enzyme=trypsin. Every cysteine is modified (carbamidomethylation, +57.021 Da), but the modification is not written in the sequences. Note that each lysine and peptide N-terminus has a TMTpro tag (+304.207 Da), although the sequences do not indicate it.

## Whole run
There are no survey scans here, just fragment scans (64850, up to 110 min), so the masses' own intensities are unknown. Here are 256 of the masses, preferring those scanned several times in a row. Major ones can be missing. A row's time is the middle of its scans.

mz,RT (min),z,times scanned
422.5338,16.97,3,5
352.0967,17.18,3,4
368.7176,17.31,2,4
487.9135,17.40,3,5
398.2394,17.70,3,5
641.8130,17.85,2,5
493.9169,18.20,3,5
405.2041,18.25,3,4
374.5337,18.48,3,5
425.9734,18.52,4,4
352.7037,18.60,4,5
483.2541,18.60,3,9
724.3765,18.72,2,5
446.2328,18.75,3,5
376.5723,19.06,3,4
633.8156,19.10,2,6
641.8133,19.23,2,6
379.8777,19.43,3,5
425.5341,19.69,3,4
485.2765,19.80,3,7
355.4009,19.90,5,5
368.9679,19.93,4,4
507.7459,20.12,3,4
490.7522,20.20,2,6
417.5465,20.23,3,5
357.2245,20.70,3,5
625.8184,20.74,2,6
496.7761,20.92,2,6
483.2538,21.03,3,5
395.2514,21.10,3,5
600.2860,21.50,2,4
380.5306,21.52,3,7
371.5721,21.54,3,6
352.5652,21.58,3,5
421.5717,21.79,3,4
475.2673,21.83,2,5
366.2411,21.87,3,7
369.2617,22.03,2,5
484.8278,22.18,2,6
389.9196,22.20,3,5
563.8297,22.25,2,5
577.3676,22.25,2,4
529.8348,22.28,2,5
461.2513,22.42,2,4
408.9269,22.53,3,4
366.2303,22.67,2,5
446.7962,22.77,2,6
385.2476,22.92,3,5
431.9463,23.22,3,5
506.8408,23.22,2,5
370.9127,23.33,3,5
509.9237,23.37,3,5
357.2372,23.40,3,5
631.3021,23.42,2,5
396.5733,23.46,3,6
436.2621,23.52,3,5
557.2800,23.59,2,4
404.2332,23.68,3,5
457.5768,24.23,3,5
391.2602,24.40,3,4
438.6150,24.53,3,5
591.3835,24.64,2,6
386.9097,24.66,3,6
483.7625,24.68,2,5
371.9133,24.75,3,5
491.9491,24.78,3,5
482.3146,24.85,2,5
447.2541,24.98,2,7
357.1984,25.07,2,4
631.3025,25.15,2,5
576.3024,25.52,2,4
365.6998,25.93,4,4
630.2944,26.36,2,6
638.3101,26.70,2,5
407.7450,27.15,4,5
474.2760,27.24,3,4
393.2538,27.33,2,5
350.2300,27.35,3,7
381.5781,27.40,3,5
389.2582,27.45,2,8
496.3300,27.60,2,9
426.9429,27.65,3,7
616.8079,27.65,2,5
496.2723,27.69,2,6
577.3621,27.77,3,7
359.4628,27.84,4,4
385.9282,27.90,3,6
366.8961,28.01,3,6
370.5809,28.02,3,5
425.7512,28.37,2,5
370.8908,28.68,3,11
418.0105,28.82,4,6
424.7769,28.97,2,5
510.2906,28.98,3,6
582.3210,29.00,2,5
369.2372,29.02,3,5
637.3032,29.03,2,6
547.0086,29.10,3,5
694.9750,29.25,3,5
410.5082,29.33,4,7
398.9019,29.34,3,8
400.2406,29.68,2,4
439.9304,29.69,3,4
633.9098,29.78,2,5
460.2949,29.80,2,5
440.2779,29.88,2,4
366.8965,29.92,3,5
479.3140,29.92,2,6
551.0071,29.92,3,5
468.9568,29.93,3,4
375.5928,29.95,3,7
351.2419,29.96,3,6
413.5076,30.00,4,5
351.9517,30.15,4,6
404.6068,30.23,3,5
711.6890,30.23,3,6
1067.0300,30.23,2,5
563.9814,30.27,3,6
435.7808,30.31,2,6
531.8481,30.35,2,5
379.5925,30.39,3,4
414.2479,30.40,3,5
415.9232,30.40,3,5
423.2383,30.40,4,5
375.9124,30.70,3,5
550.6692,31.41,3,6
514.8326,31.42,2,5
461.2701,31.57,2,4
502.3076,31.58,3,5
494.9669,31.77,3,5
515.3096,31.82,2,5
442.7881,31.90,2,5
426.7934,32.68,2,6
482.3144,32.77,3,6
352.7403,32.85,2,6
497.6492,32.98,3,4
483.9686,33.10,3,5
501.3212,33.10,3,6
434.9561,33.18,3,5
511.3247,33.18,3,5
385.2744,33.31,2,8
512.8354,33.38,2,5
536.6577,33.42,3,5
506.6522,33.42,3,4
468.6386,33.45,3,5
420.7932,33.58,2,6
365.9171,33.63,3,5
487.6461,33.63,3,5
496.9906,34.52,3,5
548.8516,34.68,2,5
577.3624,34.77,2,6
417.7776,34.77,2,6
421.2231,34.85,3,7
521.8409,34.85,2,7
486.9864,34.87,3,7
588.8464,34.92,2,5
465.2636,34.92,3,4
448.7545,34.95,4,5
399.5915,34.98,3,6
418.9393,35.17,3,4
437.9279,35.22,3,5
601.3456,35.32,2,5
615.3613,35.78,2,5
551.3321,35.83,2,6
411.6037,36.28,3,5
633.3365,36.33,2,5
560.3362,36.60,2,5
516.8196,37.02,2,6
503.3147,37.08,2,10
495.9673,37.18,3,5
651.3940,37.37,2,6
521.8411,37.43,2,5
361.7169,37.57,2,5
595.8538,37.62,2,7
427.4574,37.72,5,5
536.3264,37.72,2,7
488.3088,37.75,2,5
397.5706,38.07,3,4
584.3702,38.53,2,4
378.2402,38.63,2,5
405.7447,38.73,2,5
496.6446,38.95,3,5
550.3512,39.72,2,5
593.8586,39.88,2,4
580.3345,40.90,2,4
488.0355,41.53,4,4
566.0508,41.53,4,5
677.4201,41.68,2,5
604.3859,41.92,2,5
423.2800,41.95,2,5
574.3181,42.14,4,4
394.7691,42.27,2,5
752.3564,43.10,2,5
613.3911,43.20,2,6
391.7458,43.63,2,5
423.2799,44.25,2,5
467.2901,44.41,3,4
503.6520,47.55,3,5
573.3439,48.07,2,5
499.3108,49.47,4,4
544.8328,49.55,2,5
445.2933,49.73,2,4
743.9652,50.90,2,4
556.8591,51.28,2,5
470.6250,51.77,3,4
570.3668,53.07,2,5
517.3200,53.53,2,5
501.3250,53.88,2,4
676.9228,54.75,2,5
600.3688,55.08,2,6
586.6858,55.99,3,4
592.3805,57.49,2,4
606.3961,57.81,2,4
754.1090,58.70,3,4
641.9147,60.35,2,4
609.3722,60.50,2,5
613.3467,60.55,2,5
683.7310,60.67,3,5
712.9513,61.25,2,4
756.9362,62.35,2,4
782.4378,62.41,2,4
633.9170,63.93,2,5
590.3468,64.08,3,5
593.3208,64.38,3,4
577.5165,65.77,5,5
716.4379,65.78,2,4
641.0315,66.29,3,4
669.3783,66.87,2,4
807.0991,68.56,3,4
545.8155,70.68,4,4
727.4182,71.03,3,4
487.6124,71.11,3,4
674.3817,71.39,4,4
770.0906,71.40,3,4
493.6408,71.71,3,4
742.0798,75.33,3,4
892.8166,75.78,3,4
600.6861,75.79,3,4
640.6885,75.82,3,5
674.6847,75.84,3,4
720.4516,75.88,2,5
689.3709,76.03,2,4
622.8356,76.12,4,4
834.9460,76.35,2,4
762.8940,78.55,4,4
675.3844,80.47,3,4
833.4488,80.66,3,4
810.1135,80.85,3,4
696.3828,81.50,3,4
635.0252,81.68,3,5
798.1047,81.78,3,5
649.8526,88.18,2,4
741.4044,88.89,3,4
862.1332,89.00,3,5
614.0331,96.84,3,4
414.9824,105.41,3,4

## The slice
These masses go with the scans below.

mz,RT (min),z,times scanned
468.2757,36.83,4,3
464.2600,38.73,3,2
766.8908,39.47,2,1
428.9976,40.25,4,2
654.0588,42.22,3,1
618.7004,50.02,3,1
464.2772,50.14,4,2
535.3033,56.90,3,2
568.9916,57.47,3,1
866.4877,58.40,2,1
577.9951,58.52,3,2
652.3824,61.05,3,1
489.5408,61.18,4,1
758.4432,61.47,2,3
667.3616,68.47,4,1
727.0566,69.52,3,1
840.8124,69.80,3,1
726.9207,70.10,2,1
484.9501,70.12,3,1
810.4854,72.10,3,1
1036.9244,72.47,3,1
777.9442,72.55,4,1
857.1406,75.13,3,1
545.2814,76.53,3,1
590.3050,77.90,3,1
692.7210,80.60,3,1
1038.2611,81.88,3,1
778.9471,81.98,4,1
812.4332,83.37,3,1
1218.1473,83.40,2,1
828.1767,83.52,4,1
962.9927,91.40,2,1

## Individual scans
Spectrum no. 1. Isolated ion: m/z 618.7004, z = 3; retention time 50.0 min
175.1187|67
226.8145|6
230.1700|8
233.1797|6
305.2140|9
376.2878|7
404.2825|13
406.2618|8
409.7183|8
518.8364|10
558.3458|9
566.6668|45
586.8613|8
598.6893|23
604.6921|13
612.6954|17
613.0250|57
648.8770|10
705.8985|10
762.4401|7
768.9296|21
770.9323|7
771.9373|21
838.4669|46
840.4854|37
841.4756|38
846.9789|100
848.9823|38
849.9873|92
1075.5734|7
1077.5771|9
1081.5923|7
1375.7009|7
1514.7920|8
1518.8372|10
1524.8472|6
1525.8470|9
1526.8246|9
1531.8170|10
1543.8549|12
Top hit: VKAEMENLRR [0.99]
Labelled peaks: [(175.1187, "y1"), (305.2140, "cleaved tag"), (376.2878, "a1"), (404.2825, "b1"), (409.7183, "y6++"), (518.8364, "b4++"), (558.3458, "y4"), (612.6954, "precursor-H2O+++"), (613.0250, "precursor-NH3+++"), (648.8770, "b6++"), (705.8985, "b7++"), (762.4401, "b8++"), (840.4854, "b9++")]

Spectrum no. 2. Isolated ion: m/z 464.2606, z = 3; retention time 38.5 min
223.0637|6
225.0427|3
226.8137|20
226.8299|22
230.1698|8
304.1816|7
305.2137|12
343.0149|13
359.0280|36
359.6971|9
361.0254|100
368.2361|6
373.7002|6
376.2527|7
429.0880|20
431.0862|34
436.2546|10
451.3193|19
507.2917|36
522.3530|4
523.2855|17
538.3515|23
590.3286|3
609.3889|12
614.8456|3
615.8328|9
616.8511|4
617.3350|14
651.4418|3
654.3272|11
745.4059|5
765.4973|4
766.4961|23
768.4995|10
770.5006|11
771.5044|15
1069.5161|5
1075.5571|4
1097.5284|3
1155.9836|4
Top hit: MAM[+15.9949]QASK [0.98]
Labelled peaks: [(305.2137, "cleaved tag"), (436.2546, "b1"), (451.3193, "y1"), (507.2917, "b2"), (538.3515, "y2"), (590.3286, "b3-CH4SO"), (609.3889, "y3"), (654.3272, "b3")]

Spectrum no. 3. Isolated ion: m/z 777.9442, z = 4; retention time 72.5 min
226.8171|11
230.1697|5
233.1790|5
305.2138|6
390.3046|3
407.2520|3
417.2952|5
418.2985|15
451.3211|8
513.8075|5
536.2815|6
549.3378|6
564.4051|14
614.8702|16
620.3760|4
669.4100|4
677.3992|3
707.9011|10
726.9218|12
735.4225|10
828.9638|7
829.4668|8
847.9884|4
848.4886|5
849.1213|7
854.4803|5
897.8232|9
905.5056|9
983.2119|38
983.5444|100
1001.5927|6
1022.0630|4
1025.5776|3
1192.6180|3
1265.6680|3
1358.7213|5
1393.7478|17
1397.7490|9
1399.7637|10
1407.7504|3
Top hit: IMAGIDKDIEGEARPQPDIK [0.99]
Labelled peaks: [(305.2138, "cleaved tag"), (390.3046, "a1"), (418.2985, "b1"), (451.3211, "y1"), (549.3378, "b2"), (564.4051, "y2"), (614.8702, "y8++"), (620.3760, "b3"), (669.4100, "b7++"), (677.3992, "b4"), (707.9011, "y10++"), (726.9218, "b8++"), (735.4225, "y14+++"), (828.9638, "y12++"), (829.4668, "y12++ isotope"), (847.9884, "b10++"), (848.4886, "b10++ isotope"), (849.1213, "b18+++"), (897.8232, "y19+++"), (905.5056, "b6"), (1001.5927, "y6")]

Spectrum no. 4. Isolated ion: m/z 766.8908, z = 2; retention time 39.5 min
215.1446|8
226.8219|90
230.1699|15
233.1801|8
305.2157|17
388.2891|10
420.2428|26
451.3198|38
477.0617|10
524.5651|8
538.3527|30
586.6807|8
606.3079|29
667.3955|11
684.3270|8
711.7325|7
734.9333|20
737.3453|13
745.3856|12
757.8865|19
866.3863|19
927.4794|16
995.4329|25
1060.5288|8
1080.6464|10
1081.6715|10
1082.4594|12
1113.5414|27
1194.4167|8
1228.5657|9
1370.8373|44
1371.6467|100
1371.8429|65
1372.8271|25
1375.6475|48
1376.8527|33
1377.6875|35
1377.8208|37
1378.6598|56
Top hit: DGEMEESK [0.99]
Labelled peaks: [(305.2157, "cleaved tag"), (420.2428, "b1"), (451.3198, "y1"), (538.3527, "y2"), (606.3079, "b3"), (667.3955, "y3"), (737.3453, "b4"), (757.8865, "precursor-H2O++"), (866.3863, "b5"), (927.4794, "y5"), (995.4329, "b6"), (1082.4594, "b7"), (1113.5414, "y7")]

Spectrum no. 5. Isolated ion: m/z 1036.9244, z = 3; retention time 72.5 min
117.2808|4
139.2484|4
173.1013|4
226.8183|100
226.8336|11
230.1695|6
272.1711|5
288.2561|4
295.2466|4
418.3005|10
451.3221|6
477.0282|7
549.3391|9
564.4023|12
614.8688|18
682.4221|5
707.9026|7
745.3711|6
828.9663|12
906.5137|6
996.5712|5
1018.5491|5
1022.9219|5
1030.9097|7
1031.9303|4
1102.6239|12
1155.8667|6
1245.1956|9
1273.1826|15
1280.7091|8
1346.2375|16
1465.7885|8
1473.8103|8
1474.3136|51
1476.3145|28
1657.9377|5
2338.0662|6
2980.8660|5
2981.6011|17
The same neutral mass as scan 3, at another charge and at about the same time. The peaks in common include that scan's b1, b2, y1, y2, y8++, y10++ and y12++.
Top hit: IMAGIDKDIEGEARPQPDIK [0.90]
Labelled peaks: [(418.3005, "b1"), (451.3221, "y1"), (549.3391, "b2"), (564.4023, "y2"), (614.8688, "y8++"), (707.9026, "y10++"), (828.9663, "y12++"), (1030.9097, "precursor-H2O+++"), (1102.6239, "y14++"), (1245.1956, "y17++"), (1273.1826, "b18++"), (1280.7091, "y18++"), (1346.2375, "y19++")]

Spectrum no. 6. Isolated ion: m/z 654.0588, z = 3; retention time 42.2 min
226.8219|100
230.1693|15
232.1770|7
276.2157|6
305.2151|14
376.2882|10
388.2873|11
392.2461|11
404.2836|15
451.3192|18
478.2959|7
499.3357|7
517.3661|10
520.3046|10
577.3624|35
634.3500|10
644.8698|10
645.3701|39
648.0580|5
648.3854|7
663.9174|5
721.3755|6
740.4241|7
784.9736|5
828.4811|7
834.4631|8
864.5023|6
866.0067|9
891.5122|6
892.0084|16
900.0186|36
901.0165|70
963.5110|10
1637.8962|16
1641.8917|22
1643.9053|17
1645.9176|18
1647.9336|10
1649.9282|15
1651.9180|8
Top hit: SQNSLENKK [0.99]
Labelled peaks: [(305.2151, "cleaved tag"), (392.2461, "b1"), (451.3192, "y1"), (499.3357, "y3++"), (520.3046, "b2"), (634.3500, "b3"), (648.0580, "precursor-H2O+++"), (648.3854, "precursor-NH3+++"), (663.9174, "y6++"), (721.3755, "b4"), (784.9736, "y8++"), (834.4631, "b5"), (963.5110, "b6")]

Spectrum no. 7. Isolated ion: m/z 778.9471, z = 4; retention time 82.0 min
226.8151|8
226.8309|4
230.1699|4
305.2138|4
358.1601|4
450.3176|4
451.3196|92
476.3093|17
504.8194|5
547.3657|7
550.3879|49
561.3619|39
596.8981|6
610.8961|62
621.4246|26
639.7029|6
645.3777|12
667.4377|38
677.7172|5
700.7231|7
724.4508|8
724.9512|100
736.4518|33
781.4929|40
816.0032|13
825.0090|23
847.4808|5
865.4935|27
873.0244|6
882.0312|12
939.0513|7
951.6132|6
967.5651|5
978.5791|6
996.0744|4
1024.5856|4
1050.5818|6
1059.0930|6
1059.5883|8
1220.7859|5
Top hit: KVDGLVLDLSNNGGGSLEDAVK [0.99]
Labelled peaks: [(305.2138, "cleaved tag"), (358.1601, "internal LED"), (451.3196, "y1"), (476.3093, "b3++"), (504.8194, "b4++"), (550.3879, "y2"), (561.3619, "b5++"), (610.8961, "b6++"), (621.4246, "y3"), (667.4377, "b7++"), (724.9512, "b8++"), (736.4518, "y4"), (781.4929, "b9++"), (816.0032, "b10-H2O++"), (825.0090, "b10++"), (847.4808, "y5-H2O"), (865.4935, "y5"), (873.0244, "b11-H2O++"), (882.0312, "b11++"), (939.0513, "b12++"), (951.6132, "b3"), (967.5651, "b13++"), (978.5791, "y6"), (996.0744, "b14++"), (1024.5856, "b15++"), (1059.0930, "b16-H2O++"), (1059.5883, "b16-NH3++"), (1220.7859, "b6")]

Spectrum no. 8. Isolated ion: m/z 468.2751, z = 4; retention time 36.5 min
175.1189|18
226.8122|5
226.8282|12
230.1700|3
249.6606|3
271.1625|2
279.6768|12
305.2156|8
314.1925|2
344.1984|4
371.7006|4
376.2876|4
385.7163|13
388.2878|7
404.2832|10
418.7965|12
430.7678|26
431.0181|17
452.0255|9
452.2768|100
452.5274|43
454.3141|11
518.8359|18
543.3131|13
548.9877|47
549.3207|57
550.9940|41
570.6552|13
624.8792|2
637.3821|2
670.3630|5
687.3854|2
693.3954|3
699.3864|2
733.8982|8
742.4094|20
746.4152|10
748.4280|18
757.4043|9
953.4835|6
Relative to scan 1, this peptide measures about 15.99 Da heavier. Recurring here: that scan's b1, b4++ and y1.
Top hit: VKAEM[+15.9949]ENLRR [0.99]
Labelled peaks: [(175.1189, "y1"), (271.1625, "y4-NH3++"), (279.6768, "y4++"), (305.2156, "cleaved tag"), (314.1925, "y2-NH3"), (344.1984, "y5++"), (376.2876, "a1"), (404.2832, "b1"), (418.7965, "b2++"), (452.2768, "precursor-CH4SO++++"), (452.5274, "precursor-CH4SO++++ isotope"), (454.3141, "b3++"), (518.8359, "b4++"), (670.3630, "y5-NH3"), (687.3854, "y5")]

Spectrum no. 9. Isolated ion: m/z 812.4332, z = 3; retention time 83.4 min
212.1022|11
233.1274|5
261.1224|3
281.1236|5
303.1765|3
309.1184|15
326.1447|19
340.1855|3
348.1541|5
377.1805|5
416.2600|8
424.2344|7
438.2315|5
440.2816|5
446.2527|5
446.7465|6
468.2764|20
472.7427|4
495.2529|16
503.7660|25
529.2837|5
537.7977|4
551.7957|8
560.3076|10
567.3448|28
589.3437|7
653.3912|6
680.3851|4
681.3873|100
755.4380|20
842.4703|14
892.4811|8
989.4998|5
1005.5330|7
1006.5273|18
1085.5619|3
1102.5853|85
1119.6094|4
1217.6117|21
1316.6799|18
Top hit: YVNPNNIVDPYSPLELAGR [0.99]
Labelled peaks: [(212.1022, "internal NP"), (233.1274, "internal PY-CO"), (261.1224, "internal PY"), (303.1765, "y3"), (326.1447, "internal NPN"), (340.1855, "internal PLE"), (348.1541, "internal PYS"), (416.2600, "y4"), (440.2816, "a1"), (468.2764, "b1"), (551.7957, "y10++"), (567.3448, "b2"), (653.3912, "a3"), (681.3873, "b3"), (755.4380, "y7"), (842.4703, "y8"), (892.4811, "b5"), (989.4998, "b6-NH3"), (1005.5330, "y9"), (1006.5273, "b6"), (1085.5619, "y10-NH3"), (1102.5853, "y10"), (1119.6094, "b7"), (1217.6117, "y11"), (1316.6799, "y12")]

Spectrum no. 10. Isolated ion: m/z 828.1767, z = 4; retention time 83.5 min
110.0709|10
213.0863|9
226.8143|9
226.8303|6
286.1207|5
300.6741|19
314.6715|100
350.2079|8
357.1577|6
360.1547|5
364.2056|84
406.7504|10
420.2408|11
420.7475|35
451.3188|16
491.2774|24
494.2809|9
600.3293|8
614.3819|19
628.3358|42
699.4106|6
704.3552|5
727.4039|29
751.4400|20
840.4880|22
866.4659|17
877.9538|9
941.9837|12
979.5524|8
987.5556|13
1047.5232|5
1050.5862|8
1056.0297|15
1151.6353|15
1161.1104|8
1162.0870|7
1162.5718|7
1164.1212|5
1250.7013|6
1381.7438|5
Top hit: DAHVIFPDPMGATGNTMVTAIDHYK [0.99]
Labelled peaks: [(110.0709, "imm. H"), (213.0863, "internal PD"), (286.1207, "internal PMG"), (314.6715, "b3++"), (357.1577, "internal PMGA"), (360.1547, "internal FPD"), (364.2056, "b4++"), (420.2408, "b1"), (420.7475, "b5++"), (451.3188, "y1"), (491.2774, "b2"), (494.2809, "b6++"), (614.3819, "y2"), (628.3358, "b3"), (699.4106, "a4"), (704.3552, "y17+++"), (727.4039, "b4"), (751.4400, "y3"), (840.4880, "b5"), (866.4659, "y4"), (877.9538, "y13++"), (941.9837, "y15++"), (979.5524, "y5"), (987.5556, "b6"), (1047.5232, "y17-NH3++"), (1050.5862, "y6"), (1056.0297, "y17++"), (1151.6353, "y7"), (1250.7013, "y8"), (1381.7438, "y9")]

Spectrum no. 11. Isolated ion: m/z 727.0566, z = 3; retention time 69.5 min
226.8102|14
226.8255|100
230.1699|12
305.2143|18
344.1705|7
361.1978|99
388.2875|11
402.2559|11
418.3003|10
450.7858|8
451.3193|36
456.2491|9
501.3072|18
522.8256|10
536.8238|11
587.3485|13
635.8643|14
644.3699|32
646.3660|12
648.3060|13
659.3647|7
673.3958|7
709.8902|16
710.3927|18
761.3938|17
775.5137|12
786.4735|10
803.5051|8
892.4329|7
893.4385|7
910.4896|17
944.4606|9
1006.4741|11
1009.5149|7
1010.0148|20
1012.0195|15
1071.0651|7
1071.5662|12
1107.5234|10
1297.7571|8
Top hit: RATGLPTATNMIATDWR [0.99]
Labelled peaks: [(305.2143, "cleaved tag"), (344.1705, "y2-NH3"), (361.1978, "y2"), (402.2559, "b5++"), (450.7858, "b6++"), (501.3072, "b7++"), (536.8238, "b8++"), (587.3485, "b9++"), (644.3699, "b10++"), (648.3060, "y5"), (673.3958, "b4-NH3"), (709.8902, "b11++"), (710.3927, "b11++ isotope"), (761.3938, "y6"), (775.5137, "a5"), (786.4735, "b5-NH3"), (803.5051, "b5"), (892.4329, "y7"), (893.4385, "y7 isotope"), (1006.4741, "y8"), (1107.5234, "y9")]

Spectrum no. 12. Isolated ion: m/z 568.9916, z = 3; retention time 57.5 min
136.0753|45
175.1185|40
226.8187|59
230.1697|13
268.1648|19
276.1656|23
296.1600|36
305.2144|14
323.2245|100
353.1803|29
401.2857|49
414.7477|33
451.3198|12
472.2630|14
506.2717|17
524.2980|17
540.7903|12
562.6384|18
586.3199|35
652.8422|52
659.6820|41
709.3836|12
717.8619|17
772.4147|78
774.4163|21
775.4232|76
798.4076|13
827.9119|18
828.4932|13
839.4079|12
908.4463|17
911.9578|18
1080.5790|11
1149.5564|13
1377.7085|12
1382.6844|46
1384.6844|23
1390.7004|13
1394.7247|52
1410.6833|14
Top hit: KEYCDLLR [0.95]
Labelled peaks: [(136.0753, "imm. Y"), (175.1185, "y1"), (305.2144, "cleaved tag"), (401.2857, "y3"), (586.3199, "b4-H2O++"), (652.8422, "b5++"), (709.3836, "b6++"), (839.4079, "y6")]

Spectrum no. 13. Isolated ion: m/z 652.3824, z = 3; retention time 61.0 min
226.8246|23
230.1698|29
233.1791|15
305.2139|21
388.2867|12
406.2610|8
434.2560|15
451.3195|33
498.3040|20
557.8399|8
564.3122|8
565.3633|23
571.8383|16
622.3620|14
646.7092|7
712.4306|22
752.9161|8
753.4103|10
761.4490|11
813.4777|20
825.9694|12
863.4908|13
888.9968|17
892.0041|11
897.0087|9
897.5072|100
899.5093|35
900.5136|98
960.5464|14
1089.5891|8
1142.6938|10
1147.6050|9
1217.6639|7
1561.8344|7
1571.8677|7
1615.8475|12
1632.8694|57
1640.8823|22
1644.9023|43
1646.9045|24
Top hit: EKEFTFNK [0.99]
Labelled peaks: [(305.2139, "cleaved tag"), (406.2610, "a1"), (434.2560, "b1"), (451.3195, "y1"), (498.3040, "b3++"), (565.3633, "y2"), (571.8383, "b4++"), (622.3620, "b5++"), (646.7092, "precursor-NH3+++"), (712.4306, "y3"), (752.9161, "b7++"), (761.4490, "y7++"), (813.4777, "y4"), (960.5464, "y5"), (1089.5891, "y6")]

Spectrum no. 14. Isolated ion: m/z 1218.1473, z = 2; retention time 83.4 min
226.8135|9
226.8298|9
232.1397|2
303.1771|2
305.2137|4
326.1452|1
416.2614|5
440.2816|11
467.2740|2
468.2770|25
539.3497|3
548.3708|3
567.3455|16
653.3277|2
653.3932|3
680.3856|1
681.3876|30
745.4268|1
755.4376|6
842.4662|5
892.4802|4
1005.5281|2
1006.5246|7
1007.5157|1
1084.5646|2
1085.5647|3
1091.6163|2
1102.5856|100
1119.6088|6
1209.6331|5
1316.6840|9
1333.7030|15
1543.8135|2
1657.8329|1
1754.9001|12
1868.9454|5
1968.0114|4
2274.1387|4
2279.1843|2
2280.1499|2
The same neutral mass as scan 9, in a different charge state and at about the same time. Shared peaks include that scan's b7, y3, y4, y7, y8, y9, y10 and y12.
Top hit: YVNPNNIVDPYSPLELAGR [0.99]
Labelled peaks: [(232.1397, "y2"), (303.1771, "y3"), (305.2137, "cleaved tag"), (326.1452, "internal NPN"), (416.2614, "y4"), (440.2816, "a1"), (468.2770, "b1"), (539.3497, "a2"), (567.3455, "b2"), (653.3277, "internal PNNIVD"), (653.3932, "a3"), (681.3876, "b3"), (755.4376, "y7"), (842.4662, "y8"), (892.4802, "b5"), (1005.5281, "y9"), (1006.5246, "b6"), (1084.5646, "y10-H2O"), (1085.5647, "y10-NH3"), (1091.6163, "a7"), (1102.5856, "y10"), (1119.6088, "b7"), (1209.6331, "precursor-NH3++"), (1316.6840, "y12"), (1333.7030, "b9"), (1543.8135, "y14"), (1754.9001, "y16"), (1868.9454, "y17"), (1968.0114, "y18")]

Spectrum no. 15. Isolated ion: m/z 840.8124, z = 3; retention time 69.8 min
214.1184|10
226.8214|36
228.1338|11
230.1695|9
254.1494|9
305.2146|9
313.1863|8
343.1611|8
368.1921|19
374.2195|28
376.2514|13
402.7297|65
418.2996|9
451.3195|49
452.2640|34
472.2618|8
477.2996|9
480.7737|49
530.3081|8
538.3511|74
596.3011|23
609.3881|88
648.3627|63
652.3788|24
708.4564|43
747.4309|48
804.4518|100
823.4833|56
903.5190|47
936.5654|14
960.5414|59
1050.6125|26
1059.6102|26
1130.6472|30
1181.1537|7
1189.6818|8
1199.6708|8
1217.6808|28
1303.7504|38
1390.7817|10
Top hit: ATGNVGVGVASPGVNLDVASK [0.99]
Labelled peaks: [(214.1184, "internal NV"), (228.1338, "internal NL"), (254.1494, "internal PGV"), (305.2146, "cleaved tag"), (313.1863, "internal VGVG"), (343.1611, "internal NLD"), (368.1921, "internal PGVN"), (376.2514, "b1"), (451.3195, "y1"), (477.2996, "b2"), (538.3511, "y2"), (596.3011, "internal PGVNLD"), (609.3881, "y3"), (648.3627, "b4"), (652.3788, "y10++"), (708.4564, "y4"), (747.4309, "b5"), (804.4518, "b6"), (823.4833, "y5"), (903.5190, "b7"), (936.5654, "y6"), (960.5414, "b8"), (1050.6125, "y7"), (1059.6102, "b9"), (1130.6472, "b10"), (1189.6818, "y9-NH3"), (1199.6708, "b11-H2O"), (1217.6808, "b11"), (1303.7504, "y10"), (1390.7817, "y11")]

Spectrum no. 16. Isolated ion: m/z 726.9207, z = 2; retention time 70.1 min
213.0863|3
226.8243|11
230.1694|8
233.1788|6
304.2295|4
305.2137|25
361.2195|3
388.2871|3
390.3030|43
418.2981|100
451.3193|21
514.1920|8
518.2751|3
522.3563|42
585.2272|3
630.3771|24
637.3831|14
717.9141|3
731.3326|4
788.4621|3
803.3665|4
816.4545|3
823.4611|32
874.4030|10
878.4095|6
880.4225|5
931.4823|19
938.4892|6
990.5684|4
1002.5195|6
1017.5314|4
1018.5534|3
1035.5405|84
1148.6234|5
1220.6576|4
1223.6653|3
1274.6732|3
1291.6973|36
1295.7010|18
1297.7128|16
Top hit: LPDWDAK [0.99]
Labelled peaks: [(213.0863, "internal PD"), (305.2137, "cleaved tag"), (390.3030, "a1"), (418.2981, "b1"), (451.3193, "y1"), (514.1920, "internal PDWD"), (518.2751, "y6++"), (522.3563, "y2"), (585.2272, "internal PDWDA"), (630.3771, "b3"), (637.3831, "y3"), (717.9141, "precursor-H2O++"), (788.4621, "a4"), (816.4545, "b4"), (823.4611, "y4"), (931.4823, "b5"), (938.4892, "y5"), (1002.5195, "b6"), (1017.5314, "y6-H2O"), (1035.5405, "y6")]

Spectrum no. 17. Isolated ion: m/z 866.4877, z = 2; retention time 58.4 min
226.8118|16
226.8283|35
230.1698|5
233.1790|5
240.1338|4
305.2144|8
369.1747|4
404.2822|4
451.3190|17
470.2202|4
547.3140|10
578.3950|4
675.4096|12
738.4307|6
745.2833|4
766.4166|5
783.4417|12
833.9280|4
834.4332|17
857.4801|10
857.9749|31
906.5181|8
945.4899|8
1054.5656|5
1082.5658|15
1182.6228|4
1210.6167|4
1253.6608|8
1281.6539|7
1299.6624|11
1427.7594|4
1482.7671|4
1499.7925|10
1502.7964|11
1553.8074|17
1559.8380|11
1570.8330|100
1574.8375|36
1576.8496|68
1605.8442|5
Top hit: VRDMFEQAK [0.99]
Labelled peaks: [(305.2144, "cleaved tag"), (404.2822, "b1"), (451.3190, "y1"), (675.4096, "b3"), (857.4801, "precursor-H2O++"), (857.9749, "precursor-NH3++"), (1054.5656, "a6"), (1082.5658, "b6"), (1182.6228, "a7"), (1210.6167, "b7"), (1253.6608, "a8"), (1281.6539, "b8")]

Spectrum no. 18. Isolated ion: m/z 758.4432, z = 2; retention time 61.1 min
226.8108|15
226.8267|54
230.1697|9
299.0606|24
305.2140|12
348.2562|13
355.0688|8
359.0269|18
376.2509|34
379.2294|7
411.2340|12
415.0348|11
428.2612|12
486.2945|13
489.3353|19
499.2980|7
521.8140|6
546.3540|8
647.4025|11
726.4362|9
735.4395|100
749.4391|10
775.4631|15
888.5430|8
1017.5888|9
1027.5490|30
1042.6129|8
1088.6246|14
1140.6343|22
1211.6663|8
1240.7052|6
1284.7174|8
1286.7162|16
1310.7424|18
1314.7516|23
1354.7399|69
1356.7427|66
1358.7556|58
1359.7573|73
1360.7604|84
Top hit: ALGTQIT[+27.9949]APVGR [0.90]
Labelled peaks: [(305.2140, "cleaved tag"), (348.2562, "a1"), (376.2509, "b1"), (411.2340, "y4-NH3"), (428.2612, "y4"), (489.3353, "b2"), (499.2980, "y5"), (546.3540, "b3"), (647.4025, "b4"), (749.4391, "precursor-H2O++"), (775.4631, "b5"), (888.5430, "b6"), (1017.5888, "b7"), (1027.5490, "y10"), (1088.6246, "b8"), (1140.6343, "y11")]

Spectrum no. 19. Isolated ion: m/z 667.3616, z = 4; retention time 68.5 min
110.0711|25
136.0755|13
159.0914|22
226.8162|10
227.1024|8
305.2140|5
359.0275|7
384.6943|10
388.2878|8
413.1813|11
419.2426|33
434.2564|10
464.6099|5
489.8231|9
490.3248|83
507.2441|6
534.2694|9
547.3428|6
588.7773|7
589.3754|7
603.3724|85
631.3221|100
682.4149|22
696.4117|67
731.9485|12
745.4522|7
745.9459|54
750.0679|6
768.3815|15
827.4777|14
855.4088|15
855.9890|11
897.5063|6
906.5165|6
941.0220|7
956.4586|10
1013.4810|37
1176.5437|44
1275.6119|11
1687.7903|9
Top hit: ELKPEWVYGTSHPDIMR [0.99]
Labelled peaks: [(110.0711, "imm. H"), (136.0755, "imm. Y"), (159.0914, "imm. W"), (227.1024, "internal PE"), (305.2140, "cleaved tag"), (384.6943, "y6++"), (413.1813, "internal PEW"), (419.2426, "y3"), (434.2564, "b1"), (490.3248, "b3++"), (507.2441, "y9++"), (534.2694, "y4"), (547.3428, "b2"), (588.7773, "y10++"), (603.3724, "b5++"), (631.3221, "y5"), (696.4117, "b6++"), (745.9459, "b7++"), (750.0679, "b14+++"), (768.3815, "y6"), (827.4777, "b8++"), (855.4088, "y7"), (855.9890, "b9++"), (897.5063, "b10-H2O++"), (906.5165, "b10++"), (941.0220, "b11-H2O++"), (956.4586, "y8"), (1013.4810, "y9"), (1176.5437, "y10"), (1275.6119, "y11"), (1687.7903, "y14")]

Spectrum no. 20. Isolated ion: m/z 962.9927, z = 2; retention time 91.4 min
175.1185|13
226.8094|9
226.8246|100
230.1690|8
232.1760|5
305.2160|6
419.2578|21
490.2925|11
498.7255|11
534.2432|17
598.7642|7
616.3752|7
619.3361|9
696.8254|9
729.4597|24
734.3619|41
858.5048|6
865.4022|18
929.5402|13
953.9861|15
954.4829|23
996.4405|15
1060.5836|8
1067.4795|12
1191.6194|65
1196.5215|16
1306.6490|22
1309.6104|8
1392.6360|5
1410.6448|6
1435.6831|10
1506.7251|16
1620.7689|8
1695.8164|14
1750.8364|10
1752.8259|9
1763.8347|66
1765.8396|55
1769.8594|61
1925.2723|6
Top hit: NAEDMMAELTQLVR [0.99]
Labelled peaks: [(175.1185, "y1"), (305.2160, "cleaved tag"), (419.2578, "b1"), (490.2925, "b2"), (616.3752, "y5"), (619.3361, "b3"), (729.4597, "y6"), (734.3619, "b4"), (858.5048, "y7"), (865.4022, "b5"), (929.5402, "y8"), (953.9861, "precursor-H2O++"), (954.4829, "precursor-NH3++"), (996.4405, "b6"), (1060.5836, "y9"), (1067.4795, "b7"), (1191.6194, "y10"), (1196.5215, "b8"), (1306.6490, "y11"), (1309.6104, "b9"), (1392.6360, "b10-H2O"), (1410.6448, "b10"), (1435.6831, "y12"), (1506.7251, "y13")]

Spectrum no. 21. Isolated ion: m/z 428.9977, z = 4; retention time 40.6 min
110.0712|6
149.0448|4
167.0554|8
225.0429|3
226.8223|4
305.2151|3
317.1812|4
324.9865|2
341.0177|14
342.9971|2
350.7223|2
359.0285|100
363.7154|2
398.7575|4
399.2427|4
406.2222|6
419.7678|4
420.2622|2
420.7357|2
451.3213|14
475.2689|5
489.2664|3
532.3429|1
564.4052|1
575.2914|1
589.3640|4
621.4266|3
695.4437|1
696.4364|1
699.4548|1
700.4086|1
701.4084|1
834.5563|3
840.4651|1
Top hit: LGGGHGGHN[+0.9840]GLK [0.98]
Labelled peaks: [(110.0712, "imm. H"), (305.2151, "cleaved tag"), (363.7154, "b5++"), (420.7357, "b7++"), (451.3213, "y1"), (489.2664, "b8++"), (532.3429, "b3"), (564.4052, "y2"), (575.2914, "b10++"), (589.3640, "b4"), (621.4266, "y3"), (840.4651, "b7")]

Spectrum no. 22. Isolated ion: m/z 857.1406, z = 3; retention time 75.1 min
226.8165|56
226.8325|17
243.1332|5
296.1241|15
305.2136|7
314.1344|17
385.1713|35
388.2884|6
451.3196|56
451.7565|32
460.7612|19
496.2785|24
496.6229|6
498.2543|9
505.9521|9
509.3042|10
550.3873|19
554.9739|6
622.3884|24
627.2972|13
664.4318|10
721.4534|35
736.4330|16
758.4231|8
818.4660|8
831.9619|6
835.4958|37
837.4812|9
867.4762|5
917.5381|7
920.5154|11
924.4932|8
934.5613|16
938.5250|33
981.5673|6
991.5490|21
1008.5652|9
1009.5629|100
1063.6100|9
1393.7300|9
Top hit: FGINTTAPSEALEVNGNVK [0.99]
Labelled peaks: [(243.1332, "internal LE"), (296.1241, "internal PSE-H2O"), (305.2136, "cleaved tag"), (314.1344, "internal PSE"), (385.1713, "internal APSE"), (451.3196, "y1"), (498.2543, "internal PSEAL"), (509.3042, "b2"), (550.3873, "y2"), (622.3884, "b3"), (627.2972, "internal PSEALE"), (664.4318, "y3"), (721.4534, "y4"), (736.4330, "b4"), (818.4660, "y5-NH3"), (835.4958, "y5"), (837.4812, "b5"), (917.5381, "y6-NH3"), (920.5154, "b6-H2O"), (934.5613, "y6"), (938.5250, "b6"), (981.5673, "a7"), (991.5490, "b7-H2O"), (1009.5629, "b7"), (1063.6100, "y7"), (1393.7300, "b11")]

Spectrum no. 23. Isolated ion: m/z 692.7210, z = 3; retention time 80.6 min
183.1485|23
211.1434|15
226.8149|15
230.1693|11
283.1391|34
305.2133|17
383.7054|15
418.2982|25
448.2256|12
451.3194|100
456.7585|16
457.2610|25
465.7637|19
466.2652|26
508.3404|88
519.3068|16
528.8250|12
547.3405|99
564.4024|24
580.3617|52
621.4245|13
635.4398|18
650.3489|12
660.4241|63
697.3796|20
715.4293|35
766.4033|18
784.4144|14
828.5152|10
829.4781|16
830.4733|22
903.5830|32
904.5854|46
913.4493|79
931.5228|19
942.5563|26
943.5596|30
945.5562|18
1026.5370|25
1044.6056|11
Top hit: FSSASEILSDNLGK [0.99]
Labelled peaks: [(305.2133, "cleaved tag"), (451.3194, "y1"), (508.3404, "y2"), (621.4245, "y3"), (697.3796, "b4"), (766.4033, "b5-H2O"), (784.4144, "b5"), (913.4493, "b6"), (1026.5370, "b7")]

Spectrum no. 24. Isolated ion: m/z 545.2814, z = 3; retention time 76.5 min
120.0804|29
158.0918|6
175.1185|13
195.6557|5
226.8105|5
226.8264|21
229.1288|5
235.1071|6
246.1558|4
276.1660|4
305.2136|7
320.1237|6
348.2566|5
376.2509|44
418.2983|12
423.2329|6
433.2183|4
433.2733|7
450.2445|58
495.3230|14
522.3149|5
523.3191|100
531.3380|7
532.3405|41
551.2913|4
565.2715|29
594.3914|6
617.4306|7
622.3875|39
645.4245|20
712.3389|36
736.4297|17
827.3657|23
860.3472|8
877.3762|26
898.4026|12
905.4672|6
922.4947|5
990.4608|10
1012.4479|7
Top hit: AFVNADFDGFAR [0.99]
Labelled peaks: [(120.0804, "imm. F"), (158.0918, "y1-NH3"), (175.1185, "y1"), (229.1288, "y2-NH3"), (246.1558, "y2"), (305.2136, "cleaved tag"), (320.1237, "internal FDG"), (348.2566, "a1"), (376.2509, "b1"), (433.2183, "y4-NH3"), (450.2445, "y4"), (495.3230, "a2"), (523.3191, "b2"), (565.2715, "y5"), (594.3914, "a3"), (622.3875, "b3"), (712.3389, "y6"), (736.4297, "b4"), (827.3657, "y7"), (898.4026, "y8"), (905.4672, "b6-NH3"), (922.4947, "b6"), (1012.4479, "y9")]

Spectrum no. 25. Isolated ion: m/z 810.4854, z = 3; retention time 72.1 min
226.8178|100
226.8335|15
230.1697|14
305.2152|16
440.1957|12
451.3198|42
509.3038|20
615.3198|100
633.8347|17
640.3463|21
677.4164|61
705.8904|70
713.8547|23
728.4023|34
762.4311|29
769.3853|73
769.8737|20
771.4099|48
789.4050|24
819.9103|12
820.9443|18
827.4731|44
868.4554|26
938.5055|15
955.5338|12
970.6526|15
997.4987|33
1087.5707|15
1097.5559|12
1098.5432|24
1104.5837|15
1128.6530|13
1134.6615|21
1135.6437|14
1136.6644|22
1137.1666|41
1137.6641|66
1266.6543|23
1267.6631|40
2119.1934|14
Top hit: SLEQLNDLEISKK [0.90]
Labelled peaks: [(305.2152, "cleaved tag"), (451.3198, "y1"), (762.4311, "b4"), (970.6526, "y3"), (1087.5707, "b7-NH3"), (1104.5837, "b7")]

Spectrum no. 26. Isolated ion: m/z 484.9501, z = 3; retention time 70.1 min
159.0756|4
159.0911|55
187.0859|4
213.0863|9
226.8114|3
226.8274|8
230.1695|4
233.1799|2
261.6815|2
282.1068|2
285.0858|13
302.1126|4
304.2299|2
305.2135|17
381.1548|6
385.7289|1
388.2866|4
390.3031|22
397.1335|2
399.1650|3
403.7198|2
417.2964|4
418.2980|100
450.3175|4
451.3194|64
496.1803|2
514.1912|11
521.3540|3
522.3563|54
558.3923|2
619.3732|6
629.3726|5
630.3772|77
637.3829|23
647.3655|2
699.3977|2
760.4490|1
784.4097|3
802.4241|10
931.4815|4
The same neutral mass as scan 16, at another charge and at about the same time. Recurring here: scan 16's b1, b3, b5, y1, y2 and y3.
Top hit: LPDWDAK [0.99]
Labelled peaks: [(159.0911, "imm. W"), (213.0863, "internal PD"), (261.6815, "y2++"), (302.1126, "internal DW"), (305.2135, "cleaved tag"), (390.3031, "a1"), (399.1650, "internal PDW"), (403.7198, "y4-NH3++"), (418.2980, "b1"), (451.3194, "y1"), (514.1912, "internal PDWD"), (522.3563, "y2"), (619.3732, "y3-H2O"), (630.3772, "b3"), (637.3829, "y3"), (931.4815, "b5")]

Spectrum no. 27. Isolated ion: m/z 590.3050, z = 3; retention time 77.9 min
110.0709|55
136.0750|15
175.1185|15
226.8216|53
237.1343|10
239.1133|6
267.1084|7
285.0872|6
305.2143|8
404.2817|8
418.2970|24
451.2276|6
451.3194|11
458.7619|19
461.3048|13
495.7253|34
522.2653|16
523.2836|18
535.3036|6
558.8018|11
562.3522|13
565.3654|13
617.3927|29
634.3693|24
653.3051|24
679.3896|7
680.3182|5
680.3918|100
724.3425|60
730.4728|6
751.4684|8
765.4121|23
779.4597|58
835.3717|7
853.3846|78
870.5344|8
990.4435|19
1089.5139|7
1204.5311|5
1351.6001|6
Top hit: LFDVHEAMAFER [0.99]
Labelled peaks: [(110.0709, "imm. H"), (175.1185, "y1"), (237.1343, "internal VH"), (239.1133, "internal HE-CO"), (267.1084, "internal HE"), (305.2143, "cleaved tag"), (418.2970, "b1"), (451.2276, "y3"), (458.7619, "b5++"), (495.7253, "y8++"), (522.2653, "y4"), (523.2836, "b6++"), (558.8018, "b7++"), (565.3654, "b2"), (653.3051, "y5"), (680.3918, "b3"), (724.3425, "y6"), (751.4684, "a4"), (779.4597, "b4"), (835.3717, "y7-H2O"), (853.3846, "y7"), (990.4435, "y8"), (1089.5139, "y9"), (1204.5311, "y10"), (1351.6001, "y11")]

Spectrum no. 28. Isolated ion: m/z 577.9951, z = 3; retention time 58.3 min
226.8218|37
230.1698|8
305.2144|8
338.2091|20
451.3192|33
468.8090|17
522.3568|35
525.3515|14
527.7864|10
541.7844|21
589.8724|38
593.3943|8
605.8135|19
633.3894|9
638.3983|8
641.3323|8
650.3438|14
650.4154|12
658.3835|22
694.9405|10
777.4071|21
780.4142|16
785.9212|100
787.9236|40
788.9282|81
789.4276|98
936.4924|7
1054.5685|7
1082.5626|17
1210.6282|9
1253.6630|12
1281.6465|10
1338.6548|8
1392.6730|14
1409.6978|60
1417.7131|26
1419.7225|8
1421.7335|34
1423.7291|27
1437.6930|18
The same neutral mass as scan 17, in a different charge state and at about the same time. Shared peaks include scan 17's b6, b7, b8 and y1.
Top hit: VRDMFEQAK [0.99]
Labelled peaks: [(305.2144, "cleaved tag"), (338.2091, "b3++"), (451.3192, "y1"), (522.3568, "y2"), (541.7844, "b6++"), (605.8135, "b7++"), (633.3894, "y3-NH3"), (641.3323, "b8++"), (650.4154, "y3"), (658.3835, "b3-NH3"), (789.4276, "b4-NH3"), (936.4924, "b5-NH3"), (1054.5685, "a6"), (1082.5626, "b6"), (1210.6282, "b7"), (1253.6630, "a8"), (1281.6465, "b8")]

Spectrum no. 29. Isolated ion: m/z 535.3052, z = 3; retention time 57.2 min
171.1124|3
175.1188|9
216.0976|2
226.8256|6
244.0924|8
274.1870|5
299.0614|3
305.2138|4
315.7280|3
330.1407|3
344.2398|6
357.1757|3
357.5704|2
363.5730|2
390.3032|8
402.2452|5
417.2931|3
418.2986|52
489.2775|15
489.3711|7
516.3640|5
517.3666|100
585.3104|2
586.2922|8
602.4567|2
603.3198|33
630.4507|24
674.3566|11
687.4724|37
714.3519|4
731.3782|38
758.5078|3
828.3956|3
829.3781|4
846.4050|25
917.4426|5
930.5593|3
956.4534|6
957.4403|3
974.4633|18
Top hit: LVIGADGANSQVR [0.99]
Labelled peaks: [(171.1124, "internal IG"), (175.1188, "y1"), (216.0976, "internal SQ"), (244.0924, "internal GAD"), (274.1870, "y2"), (305.2138, "cleaved tag"), (330.1407, "internal NSQ"), (357.1757, "internal IGAD"), (390.3032, "a1"), (402.2452, "y3"), (418.2986, "b1"), (489.2775, "y4"), (489.3711, "a2"), (517.3666, "b2"), (585.3104, "y5-H2O"), (586.2922, "y5-NH3"), (602.4567, "a3"), (603.3198, "y5"), (630.4507, "b3"), (674.3566, "y6"), (687.4724, "b4"), (714.3519, "y7-NH3"), (731.3782, "y7"), (758.5078, "b5"), (828.3956, "y8-H2O"), (829.3781, "y8-NH3"), (846.4050, "y8"), (917.4426, "y9"), (930.5593, "b7"), (956.4534, "y10-H2O"), (957.4403, "y10-NH3"), (974.4633, "y10")]

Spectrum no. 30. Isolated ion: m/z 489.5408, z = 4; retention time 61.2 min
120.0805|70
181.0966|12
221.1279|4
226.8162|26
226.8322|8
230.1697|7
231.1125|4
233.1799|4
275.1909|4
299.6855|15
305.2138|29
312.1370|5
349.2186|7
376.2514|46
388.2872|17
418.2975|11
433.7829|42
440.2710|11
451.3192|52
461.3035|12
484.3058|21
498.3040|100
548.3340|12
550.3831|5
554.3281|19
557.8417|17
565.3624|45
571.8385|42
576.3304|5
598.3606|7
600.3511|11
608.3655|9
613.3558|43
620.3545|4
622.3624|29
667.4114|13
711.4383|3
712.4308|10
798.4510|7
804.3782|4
The same neutral mass as scan 13, in a different charge state and at about the same time. Shared peaks include scan 13's b3++, b4++, b5++, y1, y2 and y3.
Top hit: EKEFTFNK [0.99]
Labelled peaks: [(120.0805, "imm. F"), (305.2138, "cleaved tag"), (433.7829, "b2++"), (451.3192, "y1"), (498.3040, "b3++"), (548.3340, "y2-NH3"), (565.3624, "y2"), (571.8385, "b4++"), (613.3558, "b5-H2O++"), (622.3624, "b5++"), (712.4308, "y3")]

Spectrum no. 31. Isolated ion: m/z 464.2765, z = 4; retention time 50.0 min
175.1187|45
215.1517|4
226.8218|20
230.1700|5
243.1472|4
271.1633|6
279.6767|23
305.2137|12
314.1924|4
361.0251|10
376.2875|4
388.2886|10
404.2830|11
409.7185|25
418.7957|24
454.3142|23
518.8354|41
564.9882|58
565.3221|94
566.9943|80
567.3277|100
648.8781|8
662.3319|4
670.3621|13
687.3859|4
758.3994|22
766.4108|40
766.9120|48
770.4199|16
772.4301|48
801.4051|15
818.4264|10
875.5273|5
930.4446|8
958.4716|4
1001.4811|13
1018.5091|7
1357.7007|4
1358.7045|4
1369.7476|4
The same neutral mass as scan 1, in a different charge state and at about the same time. Shared peaks include that scan's b1, b4++, b6++, y1 and y6++.
Top hit: VKAEMENLRR [0.99]
Labelled peaks: [(175.1187, "y1"), (271.1633, "y4-NH3++"), (279.6767, "y4++"), (305.2137, "cleaved tag"), (314.1924, "y2-NH3"), (376.2875, "a1"), (404.2830, "b1"), (409.7185, "y6++"), (418.7957, "b2++"), (454.3142, "b3++"), (518.8354, "b4++"), (648.8781, "b6++"), (670.3621, "y5-NH3"), (687.3859, "y5"), (801.4051, "y6-NH3"), (818.4264, "y6"), (930.4446, "y7-NH3"), (1001.4811, "y8-NH3"), (1018.5091, "y8")]

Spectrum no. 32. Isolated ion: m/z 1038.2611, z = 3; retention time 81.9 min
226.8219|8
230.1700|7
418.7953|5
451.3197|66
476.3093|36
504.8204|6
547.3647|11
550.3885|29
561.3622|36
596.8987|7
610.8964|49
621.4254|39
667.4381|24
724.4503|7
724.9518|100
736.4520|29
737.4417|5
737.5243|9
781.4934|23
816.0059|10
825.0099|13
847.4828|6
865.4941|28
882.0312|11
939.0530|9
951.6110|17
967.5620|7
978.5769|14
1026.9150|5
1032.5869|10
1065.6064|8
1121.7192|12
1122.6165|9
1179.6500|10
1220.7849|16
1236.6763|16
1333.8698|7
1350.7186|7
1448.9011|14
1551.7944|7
Same neutral mass as scan 7, in a different charge state and at about the same time. Shared peaks include that scan's b12++, b13++, y1, y2, y3, y4, y5 and y6.
Top hit: KVDGLVLDLSNNGGGSLEDAVK [0.99]
Labelled peaks: [(418.7953, "b2++"), (451.3197, "y1"), (476.3093, "b3++"), (504.8204, "b4++"), (550.3885, "y2"), (561.3622, "b5++"), (610.8964, "b6++"), (621.4254, "y3"), (667.4381, "b7++"), (724.9518, "b8++"), (736.4520, "y4"), (781.4934, "b9++"), (816.0059, "b10-H2O++"), (825.0099, "b10++"), (847.4828, "y5-H2O"), (865.4941, "y5"), (882.0312, "b11++"), (939.0530, "b12++"), (951.6110, "b3"), (967.5620, "b13++"), (978.5769, "y6"), (1032.5869, "precursor-NH3+++"), (1065.6064, "y7"), (1121.7192, "b5"), (1179.6500, "y9"), (1220.7849, "b6"), (1236.6763, "y10"), (1333.8698, "b7"), (1350.7186, "y11"), (1448.9011, "b8"), (1551.7944, "y13")]

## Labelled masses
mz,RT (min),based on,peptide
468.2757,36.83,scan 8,VKAEM[+15.9949]ENLRR
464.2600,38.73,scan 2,MAM[+15.9949]QASK
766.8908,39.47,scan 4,DGEMEESK
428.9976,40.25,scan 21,LGGGHGGHN[+0.9840]GLK
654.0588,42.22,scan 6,SQNSLENKK
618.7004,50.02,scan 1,VKAEMENLRR
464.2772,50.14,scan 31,VKAEMENLRR
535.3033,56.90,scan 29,LVIGADGANSQVR
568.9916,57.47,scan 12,KEYCDLLR
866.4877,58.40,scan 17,VRDMFEQAK
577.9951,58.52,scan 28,VRDMFEQAK
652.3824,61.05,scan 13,EKEFTFNK
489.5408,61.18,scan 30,EKEFTFNK
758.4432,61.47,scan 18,ALGTQIT[+27.9949]APVGR
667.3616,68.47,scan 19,ELKPEWVYGTSHPDIMR
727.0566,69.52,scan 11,RATGLPTATNMIATDWR
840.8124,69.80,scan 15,ATGNVGVGVASPGVNLDVASK
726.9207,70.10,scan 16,LPDWDAK
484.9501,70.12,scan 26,LPDWDAK
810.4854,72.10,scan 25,SLEQLNDLEISKK
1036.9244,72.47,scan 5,IMAGIDKDIEGEARPQPDIK
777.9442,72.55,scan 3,IMAGIDKDIEGEARPQPDIK
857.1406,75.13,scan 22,FGINTTAPSEALEVNGNVK
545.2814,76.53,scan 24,AFVNADFDGFAR
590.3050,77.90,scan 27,LFDVHEAMAFER
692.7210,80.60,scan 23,FSSASEILSDNLGK
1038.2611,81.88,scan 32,KVDGLVLDLSNNGGGSLEDAVK
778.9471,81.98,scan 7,KVDGLVLDLSNNGGGSLEDAVK
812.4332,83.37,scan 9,YVNPNNIVDPYSPLELAGR
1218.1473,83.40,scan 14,YVNPNNIVDPYSPLELAGR
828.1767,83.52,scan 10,DAHVIFPDPMGATGNTMVTAIDHYK
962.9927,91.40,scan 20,NAEDMMAELTQLVR